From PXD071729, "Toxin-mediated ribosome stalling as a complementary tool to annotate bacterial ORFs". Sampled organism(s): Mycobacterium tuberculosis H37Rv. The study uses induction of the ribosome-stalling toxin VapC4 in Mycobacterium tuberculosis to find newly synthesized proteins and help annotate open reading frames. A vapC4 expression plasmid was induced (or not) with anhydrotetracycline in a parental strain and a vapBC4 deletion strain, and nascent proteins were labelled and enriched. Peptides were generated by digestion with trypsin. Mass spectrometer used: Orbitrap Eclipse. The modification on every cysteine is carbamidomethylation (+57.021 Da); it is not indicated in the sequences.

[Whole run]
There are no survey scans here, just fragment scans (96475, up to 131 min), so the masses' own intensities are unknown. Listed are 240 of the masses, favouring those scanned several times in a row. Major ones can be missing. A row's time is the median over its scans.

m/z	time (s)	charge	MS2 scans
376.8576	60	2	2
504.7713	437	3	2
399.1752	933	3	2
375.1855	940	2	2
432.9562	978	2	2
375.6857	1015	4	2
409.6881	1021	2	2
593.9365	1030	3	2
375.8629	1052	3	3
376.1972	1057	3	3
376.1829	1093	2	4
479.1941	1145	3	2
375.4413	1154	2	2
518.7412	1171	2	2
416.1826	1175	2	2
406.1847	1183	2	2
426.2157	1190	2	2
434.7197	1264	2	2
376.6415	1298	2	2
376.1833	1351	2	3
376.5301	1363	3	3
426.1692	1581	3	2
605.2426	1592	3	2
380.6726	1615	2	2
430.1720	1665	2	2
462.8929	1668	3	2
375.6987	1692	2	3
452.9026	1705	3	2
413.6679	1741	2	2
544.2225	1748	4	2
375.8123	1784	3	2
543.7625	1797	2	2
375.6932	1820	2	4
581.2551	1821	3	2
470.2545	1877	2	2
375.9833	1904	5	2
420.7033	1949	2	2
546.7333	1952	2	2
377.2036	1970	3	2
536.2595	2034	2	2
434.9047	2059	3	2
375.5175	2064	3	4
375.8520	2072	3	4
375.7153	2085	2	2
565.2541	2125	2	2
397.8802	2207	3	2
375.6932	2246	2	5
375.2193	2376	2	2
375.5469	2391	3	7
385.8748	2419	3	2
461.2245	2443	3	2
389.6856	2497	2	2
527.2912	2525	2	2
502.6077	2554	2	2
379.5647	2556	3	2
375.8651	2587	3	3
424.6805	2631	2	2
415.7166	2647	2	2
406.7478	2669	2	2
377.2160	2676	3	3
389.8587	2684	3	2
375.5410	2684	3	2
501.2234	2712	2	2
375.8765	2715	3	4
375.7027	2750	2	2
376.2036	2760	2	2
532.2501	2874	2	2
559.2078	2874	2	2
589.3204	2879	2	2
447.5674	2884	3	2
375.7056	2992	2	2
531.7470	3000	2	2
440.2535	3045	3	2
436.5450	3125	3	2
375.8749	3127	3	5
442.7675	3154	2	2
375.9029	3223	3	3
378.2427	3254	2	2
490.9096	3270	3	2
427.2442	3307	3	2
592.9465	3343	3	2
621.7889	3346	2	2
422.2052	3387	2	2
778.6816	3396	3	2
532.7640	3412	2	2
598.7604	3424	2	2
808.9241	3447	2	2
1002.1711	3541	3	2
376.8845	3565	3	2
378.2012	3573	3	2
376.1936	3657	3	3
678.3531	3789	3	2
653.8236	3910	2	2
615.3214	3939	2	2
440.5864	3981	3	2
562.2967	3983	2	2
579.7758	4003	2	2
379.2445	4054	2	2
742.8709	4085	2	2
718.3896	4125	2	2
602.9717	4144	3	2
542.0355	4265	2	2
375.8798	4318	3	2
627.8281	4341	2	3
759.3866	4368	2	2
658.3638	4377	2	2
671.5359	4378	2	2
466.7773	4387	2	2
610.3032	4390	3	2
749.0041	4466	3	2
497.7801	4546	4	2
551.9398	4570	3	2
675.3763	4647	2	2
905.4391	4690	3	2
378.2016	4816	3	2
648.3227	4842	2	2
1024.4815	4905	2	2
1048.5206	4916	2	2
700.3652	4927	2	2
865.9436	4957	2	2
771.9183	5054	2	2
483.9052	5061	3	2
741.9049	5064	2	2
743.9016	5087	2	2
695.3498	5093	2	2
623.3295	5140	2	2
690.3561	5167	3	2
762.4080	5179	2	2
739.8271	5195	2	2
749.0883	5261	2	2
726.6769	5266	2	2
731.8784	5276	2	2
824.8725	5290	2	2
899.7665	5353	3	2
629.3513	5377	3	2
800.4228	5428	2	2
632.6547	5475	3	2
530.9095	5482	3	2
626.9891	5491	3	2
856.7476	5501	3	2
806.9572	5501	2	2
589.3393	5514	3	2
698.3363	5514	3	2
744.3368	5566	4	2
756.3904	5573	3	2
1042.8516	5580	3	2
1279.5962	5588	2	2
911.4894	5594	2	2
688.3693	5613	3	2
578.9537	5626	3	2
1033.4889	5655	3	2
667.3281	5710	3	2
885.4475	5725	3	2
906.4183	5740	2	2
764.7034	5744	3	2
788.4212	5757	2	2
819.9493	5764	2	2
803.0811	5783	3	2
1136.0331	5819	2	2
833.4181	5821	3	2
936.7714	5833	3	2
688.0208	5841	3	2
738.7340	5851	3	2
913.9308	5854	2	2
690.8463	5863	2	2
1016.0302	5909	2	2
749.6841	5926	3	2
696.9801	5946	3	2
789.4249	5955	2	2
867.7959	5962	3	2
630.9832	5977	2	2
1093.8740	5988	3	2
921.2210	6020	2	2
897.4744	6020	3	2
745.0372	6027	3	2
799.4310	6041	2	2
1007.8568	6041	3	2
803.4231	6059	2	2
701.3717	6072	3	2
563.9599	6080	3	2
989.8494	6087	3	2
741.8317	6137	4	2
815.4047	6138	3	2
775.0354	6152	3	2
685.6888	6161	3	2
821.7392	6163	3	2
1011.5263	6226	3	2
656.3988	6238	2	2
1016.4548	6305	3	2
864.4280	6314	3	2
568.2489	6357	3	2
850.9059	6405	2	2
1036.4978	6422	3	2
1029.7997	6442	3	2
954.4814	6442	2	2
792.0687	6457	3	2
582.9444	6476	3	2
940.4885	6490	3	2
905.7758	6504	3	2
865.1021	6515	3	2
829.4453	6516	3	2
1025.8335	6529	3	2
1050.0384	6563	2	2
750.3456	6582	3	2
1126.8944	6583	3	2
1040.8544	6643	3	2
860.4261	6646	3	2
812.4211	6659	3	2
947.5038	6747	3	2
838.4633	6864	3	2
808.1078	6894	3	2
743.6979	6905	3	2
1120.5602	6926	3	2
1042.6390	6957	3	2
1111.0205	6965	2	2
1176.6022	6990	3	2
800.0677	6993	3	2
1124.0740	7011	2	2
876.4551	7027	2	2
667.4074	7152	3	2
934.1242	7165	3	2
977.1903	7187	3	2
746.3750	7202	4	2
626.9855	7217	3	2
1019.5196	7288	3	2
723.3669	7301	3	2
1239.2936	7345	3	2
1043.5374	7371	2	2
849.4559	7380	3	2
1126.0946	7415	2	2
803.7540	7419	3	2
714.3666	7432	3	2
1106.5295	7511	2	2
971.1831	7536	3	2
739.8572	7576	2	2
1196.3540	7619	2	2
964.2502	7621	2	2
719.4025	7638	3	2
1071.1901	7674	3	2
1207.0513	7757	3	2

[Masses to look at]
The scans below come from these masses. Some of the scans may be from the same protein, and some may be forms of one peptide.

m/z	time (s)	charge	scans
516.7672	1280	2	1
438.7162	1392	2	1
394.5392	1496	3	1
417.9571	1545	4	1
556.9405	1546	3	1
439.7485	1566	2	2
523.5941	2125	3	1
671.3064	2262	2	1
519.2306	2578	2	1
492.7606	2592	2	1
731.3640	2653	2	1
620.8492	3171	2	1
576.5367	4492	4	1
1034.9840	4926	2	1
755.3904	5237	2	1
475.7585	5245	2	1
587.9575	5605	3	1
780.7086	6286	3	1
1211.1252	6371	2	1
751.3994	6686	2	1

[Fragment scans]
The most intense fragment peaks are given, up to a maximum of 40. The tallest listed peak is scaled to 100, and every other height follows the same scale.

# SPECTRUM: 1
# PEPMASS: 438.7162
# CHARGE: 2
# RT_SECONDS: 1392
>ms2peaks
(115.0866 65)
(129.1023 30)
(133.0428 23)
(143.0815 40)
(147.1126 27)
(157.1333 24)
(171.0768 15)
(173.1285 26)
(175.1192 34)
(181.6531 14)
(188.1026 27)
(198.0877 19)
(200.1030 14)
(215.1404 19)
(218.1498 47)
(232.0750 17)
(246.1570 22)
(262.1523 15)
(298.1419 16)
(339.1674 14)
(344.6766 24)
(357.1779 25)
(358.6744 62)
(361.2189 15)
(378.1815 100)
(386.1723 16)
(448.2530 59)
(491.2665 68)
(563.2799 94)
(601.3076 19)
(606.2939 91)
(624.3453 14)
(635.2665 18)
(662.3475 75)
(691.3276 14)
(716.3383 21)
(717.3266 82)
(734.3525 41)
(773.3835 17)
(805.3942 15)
Likeliest peptide: AAQDLCAK
Reliability: 99%
Source protein: Cystathionine gamma-synthase (metB, P9WGB7)
Marked peaks: {"115.0866": "a2", "129.1023": "y1-H2O", "133.0428": "imm(C(cam))", "143.0815": "b2", "147.1126": "y1", "200.1030": "int AQ", "218.1498": "y2", "232.0750": "int CA", "357.1779": "int QDL", "358.6744": "y6-H2O++", "378.1815": "y3", "386.1723": "b4", "491.2665": "y4", "606.2939": "y5", "716.3383": "y6-H2O", "717.3266": "y6-NH3", "734.3525": "y6", "805.3942": "y7"}

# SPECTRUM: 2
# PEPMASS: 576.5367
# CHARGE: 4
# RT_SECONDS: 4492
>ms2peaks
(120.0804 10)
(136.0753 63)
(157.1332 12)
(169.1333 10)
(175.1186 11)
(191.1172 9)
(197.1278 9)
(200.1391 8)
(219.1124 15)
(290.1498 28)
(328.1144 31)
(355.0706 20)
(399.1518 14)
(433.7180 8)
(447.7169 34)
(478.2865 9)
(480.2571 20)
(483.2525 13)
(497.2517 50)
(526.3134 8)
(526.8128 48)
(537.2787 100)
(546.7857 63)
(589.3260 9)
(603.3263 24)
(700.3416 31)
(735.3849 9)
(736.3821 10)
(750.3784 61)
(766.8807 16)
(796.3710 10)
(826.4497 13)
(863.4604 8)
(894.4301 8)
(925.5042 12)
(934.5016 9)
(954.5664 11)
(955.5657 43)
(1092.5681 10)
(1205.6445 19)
Likeliest peptide: AM[+15.9949]LRPGDHVVIPDDAYGGTFR
Reliability: 90%
Source protein: Cystathionine gamma-synthase (metB, P9WGB7)
Marked peaks: {"120.0804": "imm(F)", "136.0753": "imm(Y)", "175.1186": "y1", "328.1144": "int PDD", "399.1518": "int PDDA", "447.7169": "b8++", "480.2571": "y4", "497.2517": "b9++", "537.2787": "y5", "546.7857": "b10++", "603.3263": "b11++", "700.3416": "y6", "766.8807": "b14++", "894.4301": "b8", "1092.5681": "b10", "1205.6445": "b11"}
Likely also present: FAALPYSEVR, 2+, precursor 576.81. Ions: b2 219.1124, b3 290.1498, b7 750.3784, y7 863.4604, y8 934.5016

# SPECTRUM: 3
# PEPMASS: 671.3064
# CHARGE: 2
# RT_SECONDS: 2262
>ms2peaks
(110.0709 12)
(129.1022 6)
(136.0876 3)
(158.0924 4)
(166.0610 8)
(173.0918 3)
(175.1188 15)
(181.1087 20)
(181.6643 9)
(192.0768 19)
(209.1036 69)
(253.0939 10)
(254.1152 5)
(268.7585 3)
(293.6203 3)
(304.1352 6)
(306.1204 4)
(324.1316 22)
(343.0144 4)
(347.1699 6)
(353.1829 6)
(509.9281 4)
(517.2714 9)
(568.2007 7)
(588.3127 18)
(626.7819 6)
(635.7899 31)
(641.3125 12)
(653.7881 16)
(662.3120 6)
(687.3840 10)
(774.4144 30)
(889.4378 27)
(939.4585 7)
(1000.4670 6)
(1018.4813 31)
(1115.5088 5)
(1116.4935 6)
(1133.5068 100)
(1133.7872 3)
Likeliest peptide: AHDEDSVAGIGDR
Reliability: 99%
Source protein: Small ribosomal subunit protein uS17 (rpsQ, P9WH51)
Marked peaks: {"110.0709": "imm(H)", "158.0924": "y1-NH3", "175.1188": "y1", "181.1087": "a2", "209.1036": "b2", "253.0939": "int HD", "306.1204": "b3-H2O", "324.1316": "b3", "347.1699": "y3", "517.2714": "y5", "568.2007": "b5", "588.3127": "y6", "626.7819": "y12-H2O++", "635.7899": "y12++", "662.3120": "precursor-H2O++", "687.3840": "y7", "774.4144": "y8", "889.4378": "y9", "1000.4670": "y10-H2O", "1018.4813": "y10", "1115.5088": "y11-H2O", "1116.4935": "y11-NH3", "1133.5068": "y11"}

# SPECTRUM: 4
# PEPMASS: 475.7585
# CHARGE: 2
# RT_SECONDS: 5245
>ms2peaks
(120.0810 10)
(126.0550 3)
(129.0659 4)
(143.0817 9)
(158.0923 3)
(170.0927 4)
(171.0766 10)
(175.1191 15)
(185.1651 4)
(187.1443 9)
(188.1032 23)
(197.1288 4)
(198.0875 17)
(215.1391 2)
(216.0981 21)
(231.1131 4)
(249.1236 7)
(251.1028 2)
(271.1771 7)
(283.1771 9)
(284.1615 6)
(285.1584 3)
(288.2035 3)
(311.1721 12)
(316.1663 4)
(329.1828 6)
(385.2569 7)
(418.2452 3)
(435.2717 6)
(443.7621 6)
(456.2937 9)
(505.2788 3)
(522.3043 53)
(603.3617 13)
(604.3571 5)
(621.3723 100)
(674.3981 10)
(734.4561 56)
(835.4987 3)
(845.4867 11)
Likeliest peptide: EFAFAPLR
Reliability: 99%
Source protein: Probable UDP-glucose 4-epimerase GalE3 (Galactowaldenase) (UDP-galactose 4-epimerase) (Uridine diphosphate galactose 4-epimerase) (Uridine diphospho-galactose 4-epimerase) (galE3, L7N670)
Marked peaks: {"120.0810": "imm(F)", "158.0923": "y1-NH3", "175.1191": "y1", "249.1236": "a2", "271.1771": "y2-NH3", "288.2035": "y2", "385.2569": "y3", "456.2937": "y4", "603.3617": "y5", "674.3981": "y6"}
Likely also present: NTIVSFLR, 2+, precursor 475.28. Ions: b2 216.0981, b3 329.1828, y3 435.2717, y4 522.3043, y5 621.3723, y6 734.4561

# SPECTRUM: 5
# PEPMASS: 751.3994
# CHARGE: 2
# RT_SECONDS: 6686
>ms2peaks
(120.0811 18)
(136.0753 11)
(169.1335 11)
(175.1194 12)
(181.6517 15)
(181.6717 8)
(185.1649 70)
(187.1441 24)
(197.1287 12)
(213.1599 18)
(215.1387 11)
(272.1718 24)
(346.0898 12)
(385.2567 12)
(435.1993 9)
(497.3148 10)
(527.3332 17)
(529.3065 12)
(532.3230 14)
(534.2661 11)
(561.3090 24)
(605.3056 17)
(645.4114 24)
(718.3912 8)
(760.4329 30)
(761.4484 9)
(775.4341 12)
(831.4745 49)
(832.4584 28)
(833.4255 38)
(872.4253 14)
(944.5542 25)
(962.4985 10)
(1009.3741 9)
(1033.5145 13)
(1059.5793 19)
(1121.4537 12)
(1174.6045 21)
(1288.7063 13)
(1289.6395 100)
Likeliest peptide: LVDDDLADLFLPR
Reliability: 99%
Source protein: S-adenosyl-L-methionine-dependent methyltransferase (Rv2751, I6YEA3)
Marked peaks: {"120.0811": "imm(F)", "175.1194": "y1", "185.1649": "a2", "213.1599": "b2", "272.1718": "y2", "346.0898": "int DDD", "385.2567": "y3", "532.3230": "y4", "645.4114": "y5", "760.4329": "y6", "831.4745": "y7", "944.5542": "y8", "1059.5793": "y9", "1174.6045": "y10", "1289.6395": "y11"}

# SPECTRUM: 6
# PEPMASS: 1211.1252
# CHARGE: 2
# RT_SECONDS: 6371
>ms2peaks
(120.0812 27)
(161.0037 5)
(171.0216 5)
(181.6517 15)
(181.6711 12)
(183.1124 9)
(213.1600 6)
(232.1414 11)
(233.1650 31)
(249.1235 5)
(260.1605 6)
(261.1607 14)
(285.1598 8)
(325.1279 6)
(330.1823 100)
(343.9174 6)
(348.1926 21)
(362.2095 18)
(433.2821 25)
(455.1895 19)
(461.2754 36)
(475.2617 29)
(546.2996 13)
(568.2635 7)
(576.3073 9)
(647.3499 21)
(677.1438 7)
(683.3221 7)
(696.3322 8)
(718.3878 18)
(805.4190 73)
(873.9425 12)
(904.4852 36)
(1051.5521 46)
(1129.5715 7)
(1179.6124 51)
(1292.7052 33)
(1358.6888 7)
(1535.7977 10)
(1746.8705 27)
Likeliest peptide: VTFIVDPNNEIQFVSATAGSVGR
Reliability: 99%
Source protein: Alkyl hydroperoxide reductase C (ahpC, P9WQB7)
Marked peaks: {"120.0812": "imm(F)", "183.1124": "b2-H2O", "213.1600": "int IV", "232.1414": "y2", "233.1650": "int FI-CO", "249.1235": "int TF", "261.1607": "int FI", "330.1823": "b3-H2O", "348.1926": "b3", "362.2095": "int TFI", "433.2821": "a4", "455.1895": "int PNNE", "461.2754": "b4", "475.2617": "y5", "546.2996": "y6", "647.3499": "y7", "696.3322": "int PNNEIQ", "718.3878": "y8", "805.4190": "y9", "873.9425": "y17++", "904.4852": "y10", "1051.5521": "y11", "1129.5715": "b10", "1179.6124": "y12", "1292.7052": "y13", "1535.7977": "y15", "1746.8705": "y17"}

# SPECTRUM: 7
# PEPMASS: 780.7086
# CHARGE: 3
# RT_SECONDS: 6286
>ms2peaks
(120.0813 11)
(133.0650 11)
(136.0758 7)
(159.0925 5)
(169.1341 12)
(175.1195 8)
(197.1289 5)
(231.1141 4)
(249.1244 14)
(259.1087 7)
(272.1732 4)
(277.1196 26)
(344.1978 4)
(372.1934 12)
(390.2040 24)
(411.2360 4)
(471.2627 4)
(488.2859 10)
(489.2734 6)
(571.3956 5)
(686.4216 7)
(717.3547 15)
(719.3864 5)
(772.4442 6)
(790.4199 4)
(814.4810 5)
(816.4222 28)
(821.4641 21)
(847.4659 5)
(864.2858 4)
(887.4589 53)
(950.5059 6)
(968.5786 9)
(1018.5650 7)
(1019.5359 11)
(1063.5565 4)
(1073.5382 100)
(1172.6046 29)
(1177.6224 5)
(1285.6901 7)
Likeliest peptide: no peptide assigned
Part of the spectrum fits: EFLVWAVNDAIER, 2+, precursor 781.40. Ions: y1 175.1195, b2 277.1196, b3 390.2040, y4 488.2859, b4 489.2734, y6 717.3547, y7 816.4222, y8 887.4589, y9 1073.5382, y10 1172.6046, y11 1285.6901

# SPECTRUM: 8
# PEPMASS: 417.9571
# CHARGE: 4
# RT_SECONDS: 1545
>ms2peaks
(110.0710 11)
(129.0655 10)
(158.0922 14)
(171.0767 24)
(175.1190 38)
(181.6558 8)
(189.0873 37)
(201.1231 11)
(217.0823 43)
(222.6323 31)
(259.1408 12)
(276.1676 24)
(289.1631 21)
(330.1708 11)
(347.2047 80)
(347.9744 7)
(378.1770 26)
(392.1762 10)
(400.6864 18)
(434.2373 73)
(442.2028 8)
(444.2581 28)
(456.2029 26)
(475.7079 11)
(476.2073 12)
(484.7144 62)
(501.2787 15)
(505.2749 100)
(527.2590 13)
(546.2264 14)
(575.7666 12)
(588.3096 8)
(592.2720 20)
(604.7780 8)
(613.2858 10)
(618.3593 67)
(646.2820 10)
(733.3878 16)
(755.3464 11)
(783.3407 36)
Likeliest peptide: SEDRTGHQGISGPATR
Reliability: 99%
Source protein: Cystathionine gamma-synthase (metB, P9WGB7)
Marked peaks: {"110.0710": "imm(H)", "158.0922": "y1-NH3", "175.1190": "y1", "189.0873": "a2", "201.1231": "int IS", "217.0823": "b2", "222.6323": "y4++", "259.1408": "y2-NH3", "276.1676": "y2", "347.2047": "y3", "392.1762": "b7++", "444.2581": "y4", "456.2029": "b8++", "475.7079": "b9-H2O++", "476.2073": "b9-H2O++ isotope", "484.7144": "b9++", "501.2787": "y5", "575.7666": "b11-H2O++", "588.3096": "y6", "613.2858": "b12++", "646.2820": "b6", "755.3464": "a7", "783.3407": "b7"}
Likely also present: TDLAGTTR, 2+, precursor 417.72. Ions: y4 434.2373, y5 505.2749, y6 618.3593, y7 733.3878

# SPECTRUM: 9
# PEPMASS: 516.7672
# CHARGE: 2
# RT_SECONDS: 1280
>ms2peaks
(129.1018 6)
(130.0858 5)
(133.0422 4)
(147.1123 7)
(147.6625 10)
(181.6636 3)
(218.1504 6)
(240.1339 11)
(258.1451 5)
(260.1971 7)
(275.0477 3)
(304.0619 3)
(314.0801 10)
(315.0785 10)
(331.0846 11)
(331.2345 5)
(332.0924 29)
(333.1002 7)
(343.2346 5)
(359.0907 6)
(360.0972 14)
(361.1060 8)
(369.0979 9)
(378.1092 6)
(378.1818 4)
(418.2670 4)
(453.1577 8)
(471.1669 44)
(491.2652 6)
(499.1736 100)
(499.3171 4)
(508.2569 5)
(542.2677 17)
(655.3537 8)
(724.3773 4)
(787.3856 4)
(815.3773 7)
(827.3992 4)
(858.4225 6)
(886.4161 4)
Against scan 1, this peptide measures about 156.10 Da heavier. Shared peaks include that scan's y1, y2, y3 and y4. Moved by the same mass: scan 1's b4 to 542.2677 (b5 here).
Likeliest peptide: RAAQDLCAK
Reliability: 99%
Source protein: Cystathionine gamma-synthase (metB, P9WGB7)
Marked peaks: {"129.1018": "y1-H2O", "130.0858": "y1-NH3", "133.0422": "imm(C(cam))", "147.1123": "y1", "218.1504": "y2", "378.1818": "y3", "491.2652": "y4", "508.2569": "precursor-NH3++", "542.2677": "b5", "655.3537": "b6", "787.3856": "y7-H2O", "815.3773": "b7", "858.4225": "y8-H2O", "886.4161": "b8"}

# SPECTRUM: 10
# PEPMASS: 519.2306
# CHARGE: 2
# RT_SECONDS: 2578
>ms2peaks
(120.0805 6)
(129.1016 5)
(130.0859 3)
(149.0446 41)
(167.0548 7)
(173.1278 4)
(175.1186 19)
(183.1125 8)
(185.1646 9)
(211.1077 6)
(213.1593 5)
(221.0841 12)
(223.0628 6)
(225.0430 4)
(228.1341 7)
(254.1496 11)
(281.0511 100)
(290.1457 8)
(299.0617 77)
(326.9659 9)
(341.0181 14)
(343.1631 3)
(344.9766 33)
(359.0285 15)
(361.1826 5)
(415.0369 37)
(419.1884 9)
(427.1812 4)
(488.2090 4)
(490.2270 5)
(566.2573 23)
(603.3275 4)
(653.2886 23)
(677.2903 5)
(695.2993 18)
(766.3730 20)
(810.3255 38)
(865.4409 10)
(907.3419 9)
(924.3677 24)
Likeliest peptide: LNDEFEDR
Reliability: 99%
Source protein: Alkyl hydroperoxide reductase C (ahpC, P9WQB7)
Marked peaks: {"120.0805": "imm(F)", "175.1186": "y1", "211.1077": "b2-NH3", "228.1341": "b2", "290.1457": "y2", "343.1631": "b3", "419.1884": "y3", "566.2573": "y4", "677.2903": "y5-H2O", "695.2993": "y5", "810.3255": "y6", "907.3419": "y7-NH3", "924.3677": "y7"}

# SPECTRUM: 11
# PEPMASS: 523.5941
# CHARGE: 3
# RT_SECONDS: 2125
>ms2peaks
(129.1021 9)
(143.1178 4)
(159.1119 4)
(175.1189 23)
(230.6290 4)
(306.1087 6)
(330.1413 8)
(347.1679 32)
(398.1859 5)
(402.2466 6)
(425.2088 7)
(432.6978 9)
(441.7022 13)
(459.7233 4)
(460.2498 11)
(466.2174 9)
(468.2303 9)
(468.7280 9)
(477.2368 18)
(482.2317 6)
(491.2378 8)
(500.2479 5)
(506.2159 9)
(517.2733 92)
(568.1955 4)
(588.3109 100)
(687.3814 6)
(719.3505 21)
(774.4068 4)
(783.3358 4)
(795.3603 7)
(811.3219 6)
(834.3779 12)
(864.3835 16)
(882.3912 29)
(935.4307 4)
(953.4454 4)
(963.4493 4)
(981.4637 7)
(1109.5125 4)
Relative to scan 3, the neutral mass is about 227.16 Da heavier. Shared peaks include scan 3's y1, y3, y5, y6, y7 and y8. Moved by the same mass: scan 3's b5 to 795.3603 (b7 here).
Likeliest peptide: VKAHDEDSVAGIGDR
Reliability: 99%
Source protein: Small ribosomal subunit protein uS17 (rpsQ, P9WH51)
Marked peaks: {"175.1189": "y1", "230.6290": "y4++", "330.1413": "y3-NH3", "347.1679": "y3", "398.1859": "b7++", "432.6978": "b8-H2O++", "441.7022": "b8++", "460.2498": "y4", "482.2317": "b9-H2O++", "491.2378": "b9++", "500.2479": "y5-NH3", "517.2733": "y5", "588.3109": "y6", "687.3814": "y7", "774.4068": "y8", "795.3603": "b7", "864.3835": "b8-H2O", "882.3912": "b8", "963.4493": "b9-H2O", "981.4637": "b9", "1109.5125": "b11"}

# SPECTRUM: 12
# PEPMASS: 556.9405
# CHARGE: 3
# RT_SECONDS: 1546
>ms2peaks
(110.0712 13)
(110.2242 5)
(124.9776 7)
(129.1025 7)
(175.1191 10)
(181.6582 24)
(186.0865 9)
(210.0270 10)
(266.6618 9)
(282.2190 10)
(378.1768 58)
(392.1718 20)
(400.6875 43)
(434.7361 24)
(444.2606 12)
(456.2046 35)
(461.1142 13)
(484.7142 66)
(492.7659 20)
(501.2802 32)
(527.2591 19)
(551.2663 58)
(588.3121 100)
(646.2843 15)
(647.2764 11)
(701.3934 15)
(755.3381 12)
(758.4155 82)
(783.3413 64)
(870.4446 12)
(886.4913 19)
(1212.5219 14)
The same neutral mass as scan 8, in a different charge state and at about the same time. The peaks in common include that scan's b7, b7++, b8++, b9++, y1, y4, y5 and y6.
Likeliest peptide: SEDRTGHQGISGPATR
Reliability: 99%
Source protein: Cystathionine gamma-synthase (metB, P9WGB7)
Marked peaks: {"110.0712": "imm(H)", "175.1191": "y1", "186.0865": "int QG", "392.1718": "b7++", "434.7361": "y9-H2O++", "444.2606": "y4", "456.2046": "b8++", "484.7142": "b9++", "501.2802": "y5", "551.2663": "precursor-NH3+++", "588.3121": "y6", "646.2843": "b6", "701.3934": "y7", "758.4155": "y8", "783.3413": "b7", "886.4913": "y9"}

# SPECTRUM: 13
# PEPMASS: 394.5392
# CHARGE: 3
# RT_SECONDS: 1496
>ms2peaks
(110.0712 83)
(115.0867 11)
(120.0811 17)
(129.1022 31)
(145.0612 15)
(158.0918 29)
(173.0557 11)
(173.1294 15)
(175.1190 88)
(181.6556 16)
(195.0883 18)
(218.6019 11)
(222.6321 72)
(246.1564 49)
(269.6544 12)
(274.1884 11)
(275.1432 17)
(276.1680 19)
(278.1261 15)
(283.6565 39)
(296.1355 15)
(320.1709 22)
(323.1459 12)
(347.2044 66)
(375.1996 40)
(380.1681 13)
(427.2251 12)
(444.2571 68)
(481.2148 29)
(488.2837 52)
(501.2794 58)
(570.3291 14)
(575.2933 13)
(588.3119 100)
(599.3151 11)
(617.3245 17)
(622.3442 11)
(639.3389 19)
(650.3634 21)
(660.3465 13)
Compared with scan 8, the neutral mass is about 487.20 Da lighter. The peaks in common include that scan's y1, y2, y3, y4, y4++, y5 and y6. Moved by the same mass: scan 8's b7 to 296.1355 (b3 here).
Likeliest peptide: TGHQGISGPATR
Reliability: 99%
Source protein: Cystathionine gamma-synthase (metB, P9WGB7)
Marked peaks: {"110.0712": "imm(H)", "145.0612": "int SG", "158.0918": "y1-NH3", "175.1190": "y1", "195.0883": "int GH", "222.6321": "y4++", "276.1680": "y2", "278.1261": "b3-H2O", "296.1355": "b3", "323.1459": "int GHQ", "347.2044": "y3", "380.1681": "int GHQG", "444.2571": "y4", "481.2148": "b5", "501.2794": "y5", "588.3119": "y6"}

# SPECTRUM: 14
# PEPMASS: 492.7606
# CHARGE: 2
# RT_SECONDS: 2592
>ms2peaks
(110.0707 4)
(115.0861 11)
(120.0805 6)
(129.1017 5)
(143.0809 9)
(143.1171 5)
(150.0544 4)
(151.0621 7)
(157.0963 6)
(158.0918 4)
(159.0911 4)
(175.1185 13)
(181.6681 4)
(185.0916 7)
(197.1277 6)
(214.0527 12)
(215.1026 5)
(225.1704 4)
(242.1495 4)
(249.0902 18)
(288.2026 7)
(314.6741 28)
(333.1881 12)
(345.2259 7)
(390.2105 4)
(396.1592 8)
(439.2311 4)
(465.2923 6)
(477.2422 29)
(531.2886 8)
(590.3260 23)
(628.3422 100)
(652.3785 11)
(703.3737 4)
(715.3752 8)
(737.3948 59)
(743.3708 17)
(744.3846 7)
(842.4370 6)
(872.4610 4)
Likeliest peptide: AAVDPGEGLR
Reliability: 99%
Source protein: Probable UDP-glucose 4-epimerase GalE3 (Galactowaldenase) (UDP-galactose 4-epimerase) (Uridine diphosphate galactose 4-epimerase) (Uridine diphospho-galactose 4-epimerase) (galE3, L7N670)
Marked peaks: {"115.0861": "a2", "143.0809": "b2", "158.0918": "y1-NH3", "175.1185": "y1", "215.1026": "int VD", "242.1495": "b3", "288.2026": "y2", "314.6741": "y6++", "345.2259": "y3", "531.2886": "y5", "628.3422": "y6", "743.3708": "y7", "842.4370": "y8"}
Likely also present: TM[+15.9949]FISGASR, 2+, precursor 493.24. Ions: b2 249.0902, y3 333.1881, y4 390.2105, b3 396.1592, y5 477.2422, y6 590.3260, y7 737.3948

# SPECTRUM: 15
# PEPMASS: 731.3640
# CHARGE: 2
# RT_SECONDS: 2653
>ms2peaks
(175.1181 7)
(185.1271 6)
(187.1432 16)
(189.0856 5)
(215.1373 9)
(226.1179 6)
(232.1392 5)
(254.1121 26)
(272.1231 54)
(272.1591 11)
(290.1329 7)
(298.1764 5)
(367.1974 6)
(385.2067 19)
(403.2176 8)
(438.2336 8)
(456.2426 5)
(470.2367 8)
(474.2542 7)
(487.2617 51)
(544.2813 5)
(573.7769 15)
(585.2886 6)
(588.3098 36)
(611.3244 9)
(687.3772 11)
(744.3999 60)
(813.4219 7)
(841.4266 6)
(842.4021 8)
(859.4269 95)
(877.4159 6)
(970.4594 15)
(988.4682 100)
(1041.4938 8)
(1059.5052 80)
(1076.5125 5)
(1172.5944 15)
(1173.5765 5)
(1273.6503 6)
Likeliest peptide: unassigned
Part of the spectrum fits: STTLAENGVTPSAGR, 2+, precursor 730.87. Ions: y1 175.1181, b2 189.0856, y2 232.1392, b3 290.1329, b4 403.2176, b5 474.2542, y5 487.2617, y6 588.3098, y7 687.3772, y8 744.3999

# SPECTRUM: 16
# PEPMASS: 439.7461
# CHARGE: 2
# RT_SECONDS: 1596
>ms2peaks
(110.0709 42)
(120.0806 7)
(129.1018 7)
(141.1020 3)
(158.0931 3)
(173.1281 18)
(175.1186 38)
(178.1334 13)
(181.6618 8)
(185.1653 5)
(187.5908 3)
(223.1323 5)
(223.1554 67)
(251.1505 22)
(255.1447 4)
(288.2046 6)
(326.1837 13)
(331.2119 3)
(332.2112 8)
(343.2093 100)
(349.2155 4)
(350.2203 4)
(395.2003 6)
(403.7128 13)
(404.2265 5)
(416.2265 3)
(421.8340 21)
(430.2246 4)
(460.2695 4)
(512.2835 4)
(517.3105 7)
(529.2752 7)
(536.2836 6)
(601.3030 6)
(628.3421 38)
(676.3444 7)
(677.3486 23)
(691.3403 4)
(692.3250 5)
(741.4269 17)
Likeliest peptide: HIVADPAR
Reliability: 99%
Source protein: Probable UDP-glucose 4-epimerase GalE3 (Galactowaldenase) (UDP-galactose 4-epimerase) (Uridine diphosphate galactose 4-epimerase) (Uridine diphospho-galactose 4-epimerase) (galE3, L7N670)
Marked peaks: {"110.0709": "imm(H)", "158.0931": "y1-NH3", "175.1186": "y1", "223.1554": "a2", "251.1505": "b2", "326.1837": "y3-NH3", "332.2112": "b3-H2O", "343.2093": "y3", "350.2203": "b3", "529.2752": "y5", "536.2836": "b5", "628.3421": "y6", "741.4269": "y7"}

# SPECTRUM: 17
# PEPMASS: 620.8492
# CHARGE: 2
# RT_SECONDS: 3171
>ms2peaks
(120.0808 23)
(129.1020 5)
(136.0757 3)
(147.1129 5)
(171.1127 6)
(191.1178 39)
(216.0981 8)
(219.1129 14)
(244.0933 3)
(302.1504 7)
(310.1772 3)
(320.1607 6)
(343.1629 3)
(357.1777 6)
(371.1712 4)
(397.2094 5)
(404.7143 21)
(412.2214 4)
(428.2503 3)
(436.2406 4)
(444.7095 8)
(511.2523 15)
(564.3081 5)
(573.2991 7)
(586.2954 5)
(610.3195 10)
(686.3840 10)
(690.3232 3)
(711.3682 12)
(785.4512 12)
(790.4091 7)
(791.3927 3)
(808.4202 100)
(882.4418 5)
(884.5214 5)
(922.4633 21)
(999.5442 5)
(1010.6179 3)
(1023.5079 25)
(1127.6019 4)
Likeliest peptide: LGADVVLHSTTK
Reliability: 99%
Source protein: Cystathionine gamma-synthase (metB, P9WGB7)
Marked peaks: {"129.1020": "y1-H2O", "147.1129": "y1", "171.1127": "b2", "357.1777": "b4", "436.2406": "y4", "564.3081": "y11++", "573.2991": "y5", "686.3840": "y6", "785.4512": "y7", "884.5214": "y8", "999.5442": "y9", "1127.6019": "y11"}

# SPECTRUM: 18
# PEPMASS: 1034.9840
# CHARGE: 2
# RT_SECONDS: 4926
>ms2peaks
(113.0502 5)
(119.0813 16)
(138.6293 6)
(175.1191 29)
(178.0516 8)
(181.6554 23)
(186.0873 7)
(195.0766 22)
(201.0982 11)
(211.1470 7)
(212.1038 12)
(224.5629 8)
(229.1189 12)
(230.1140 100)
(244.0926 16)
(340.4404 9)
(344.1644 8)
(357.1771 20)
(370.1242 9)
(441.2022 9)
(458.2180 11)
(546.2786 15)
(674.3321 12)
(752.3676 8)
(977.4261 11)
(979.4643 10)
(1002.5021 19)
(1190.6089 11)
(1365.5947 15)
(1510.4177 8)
Likeliest peptide: not identified

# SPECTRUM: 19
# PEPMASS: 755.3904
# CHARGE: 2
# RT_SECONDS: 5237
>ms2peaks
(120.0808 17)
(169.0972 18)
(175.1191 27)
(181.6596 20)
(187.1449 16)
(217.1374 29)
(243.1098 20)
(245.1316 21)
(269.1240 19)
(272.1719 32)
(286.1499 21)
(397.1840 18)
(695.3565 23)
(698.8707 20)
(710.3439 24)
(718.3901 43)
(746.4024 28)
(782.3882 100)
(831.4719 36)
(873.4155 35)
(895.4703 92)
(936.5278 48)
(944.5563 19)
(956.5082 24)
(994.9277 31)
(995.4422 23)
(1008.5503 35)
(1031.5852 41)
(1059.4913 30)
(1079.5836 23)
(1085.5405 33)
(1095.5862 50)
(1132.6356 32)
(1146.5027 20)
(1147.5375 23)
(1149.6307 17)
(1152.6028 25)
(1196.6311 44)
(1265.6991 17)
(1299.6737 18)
Likeliest peptide: unassigned

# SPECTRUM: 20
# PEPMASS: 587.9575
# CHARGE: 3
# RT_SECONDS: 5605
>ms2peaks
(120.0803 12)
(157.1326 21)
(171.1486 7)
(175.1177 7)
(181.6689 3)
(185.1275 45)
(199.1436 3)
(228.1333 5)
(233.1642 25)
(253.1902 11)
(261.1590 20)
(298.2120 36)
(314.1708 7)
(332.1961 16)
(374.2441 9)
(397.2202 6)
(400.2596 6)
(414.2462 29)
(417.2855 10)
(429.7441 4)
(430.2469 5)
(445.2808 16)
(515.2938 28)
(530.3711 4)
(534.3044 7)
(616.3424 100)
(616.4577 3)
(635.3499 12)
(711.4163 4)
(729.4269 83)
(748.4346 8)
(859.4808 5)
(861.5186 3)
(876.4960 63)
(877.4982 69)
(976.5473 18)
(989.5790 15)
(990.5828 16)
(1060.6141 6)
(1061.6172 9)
Likeliest peptide: no peptide assigned
Part of the spectrum fits: LALFLTTPAAR, 2+, precursor 587.35. Ions: y1 175.1177, b2 185.1275, b3 298.2120, y4 414.2462, b4 445.2808, y5 515.2938, y6 616.3424, y7 729.4269, y8 876.4960, y9 989.5790, y10 1060.6141

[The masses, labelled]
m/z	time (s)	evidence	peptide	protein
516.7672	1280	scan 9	RAAQDLCAK	metB
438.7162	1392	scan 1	AAQDLCAK	metB
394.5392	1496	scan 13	TGHQGISGPATR	metB
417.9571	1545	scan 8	SEDRTGHQGISGPATR	metB
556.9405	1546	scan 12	SEDRTGHQGISGPATR	metB
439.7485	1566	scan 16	HIVADPAR	galE3
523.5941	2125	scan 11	VKAHDEDSVAGIGDR	rpsQ
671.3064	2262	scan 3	AHDEDSVAGIGDR	rpsQ
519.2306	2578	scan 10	LNDEFEDR	ahpC
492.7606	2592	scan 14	AAVDPGEGLR	galE3
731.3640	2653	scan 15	unlabelled	-
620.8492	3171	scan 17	LGADVVLHSTTK	metB
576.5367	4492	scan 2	AM[+15.9949]LRPGDHVVIPDDAYGGTFR	metB
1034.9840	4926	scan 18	unlabelled	-
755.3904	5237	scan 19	unlabelled	-
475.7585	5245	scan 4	EFAFAPLR	galE3
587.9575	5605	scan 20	unlabelled	-
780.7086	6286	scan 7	unlabelled	-
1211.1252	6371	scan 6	VTFIVDPNNEIQFVSATAGSVGR	ahpC
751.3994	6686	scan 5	LVDDDLADLFLPR	S-adenosyl-L-methionine-dependent methyltransferase (I6YEA3)

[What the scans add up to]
- Scans 1, 2, 8, 9, 12, 13 and 17: 6 peptides of Cystathionine gamma-synthase (metB, P9WGB7). These scans cover residues 2-17, 96-116, 197-208 and 319-327 of its 388 residues.
- Scans 3 and 11: 2 peptides of Small ribosomal subunit protein uS17 (rpsQ, P9WH51). These scans cover residues 96-110 of its 135 residues.
- Scans 4, 14 and 16: 3 peptides of Probable UDP-glucose 4-epimerase GalE3 (Galactowaldenase) (UDP-galactose 4-epimerase) (Uridine diphosphate galactose 4-epimerase) (Uridine diphospho-galactose 4-epimerase) (galE3, L7N670). These scans cover residues 313-320 and 329-346 of its 346 residues.
- Scans 6 and 10: 2 peptides of Alkyl hydroperoxide reductase C (ahpC, P9WQB7). These scans cover residues 71-78 and 134-156 of its 195 residues.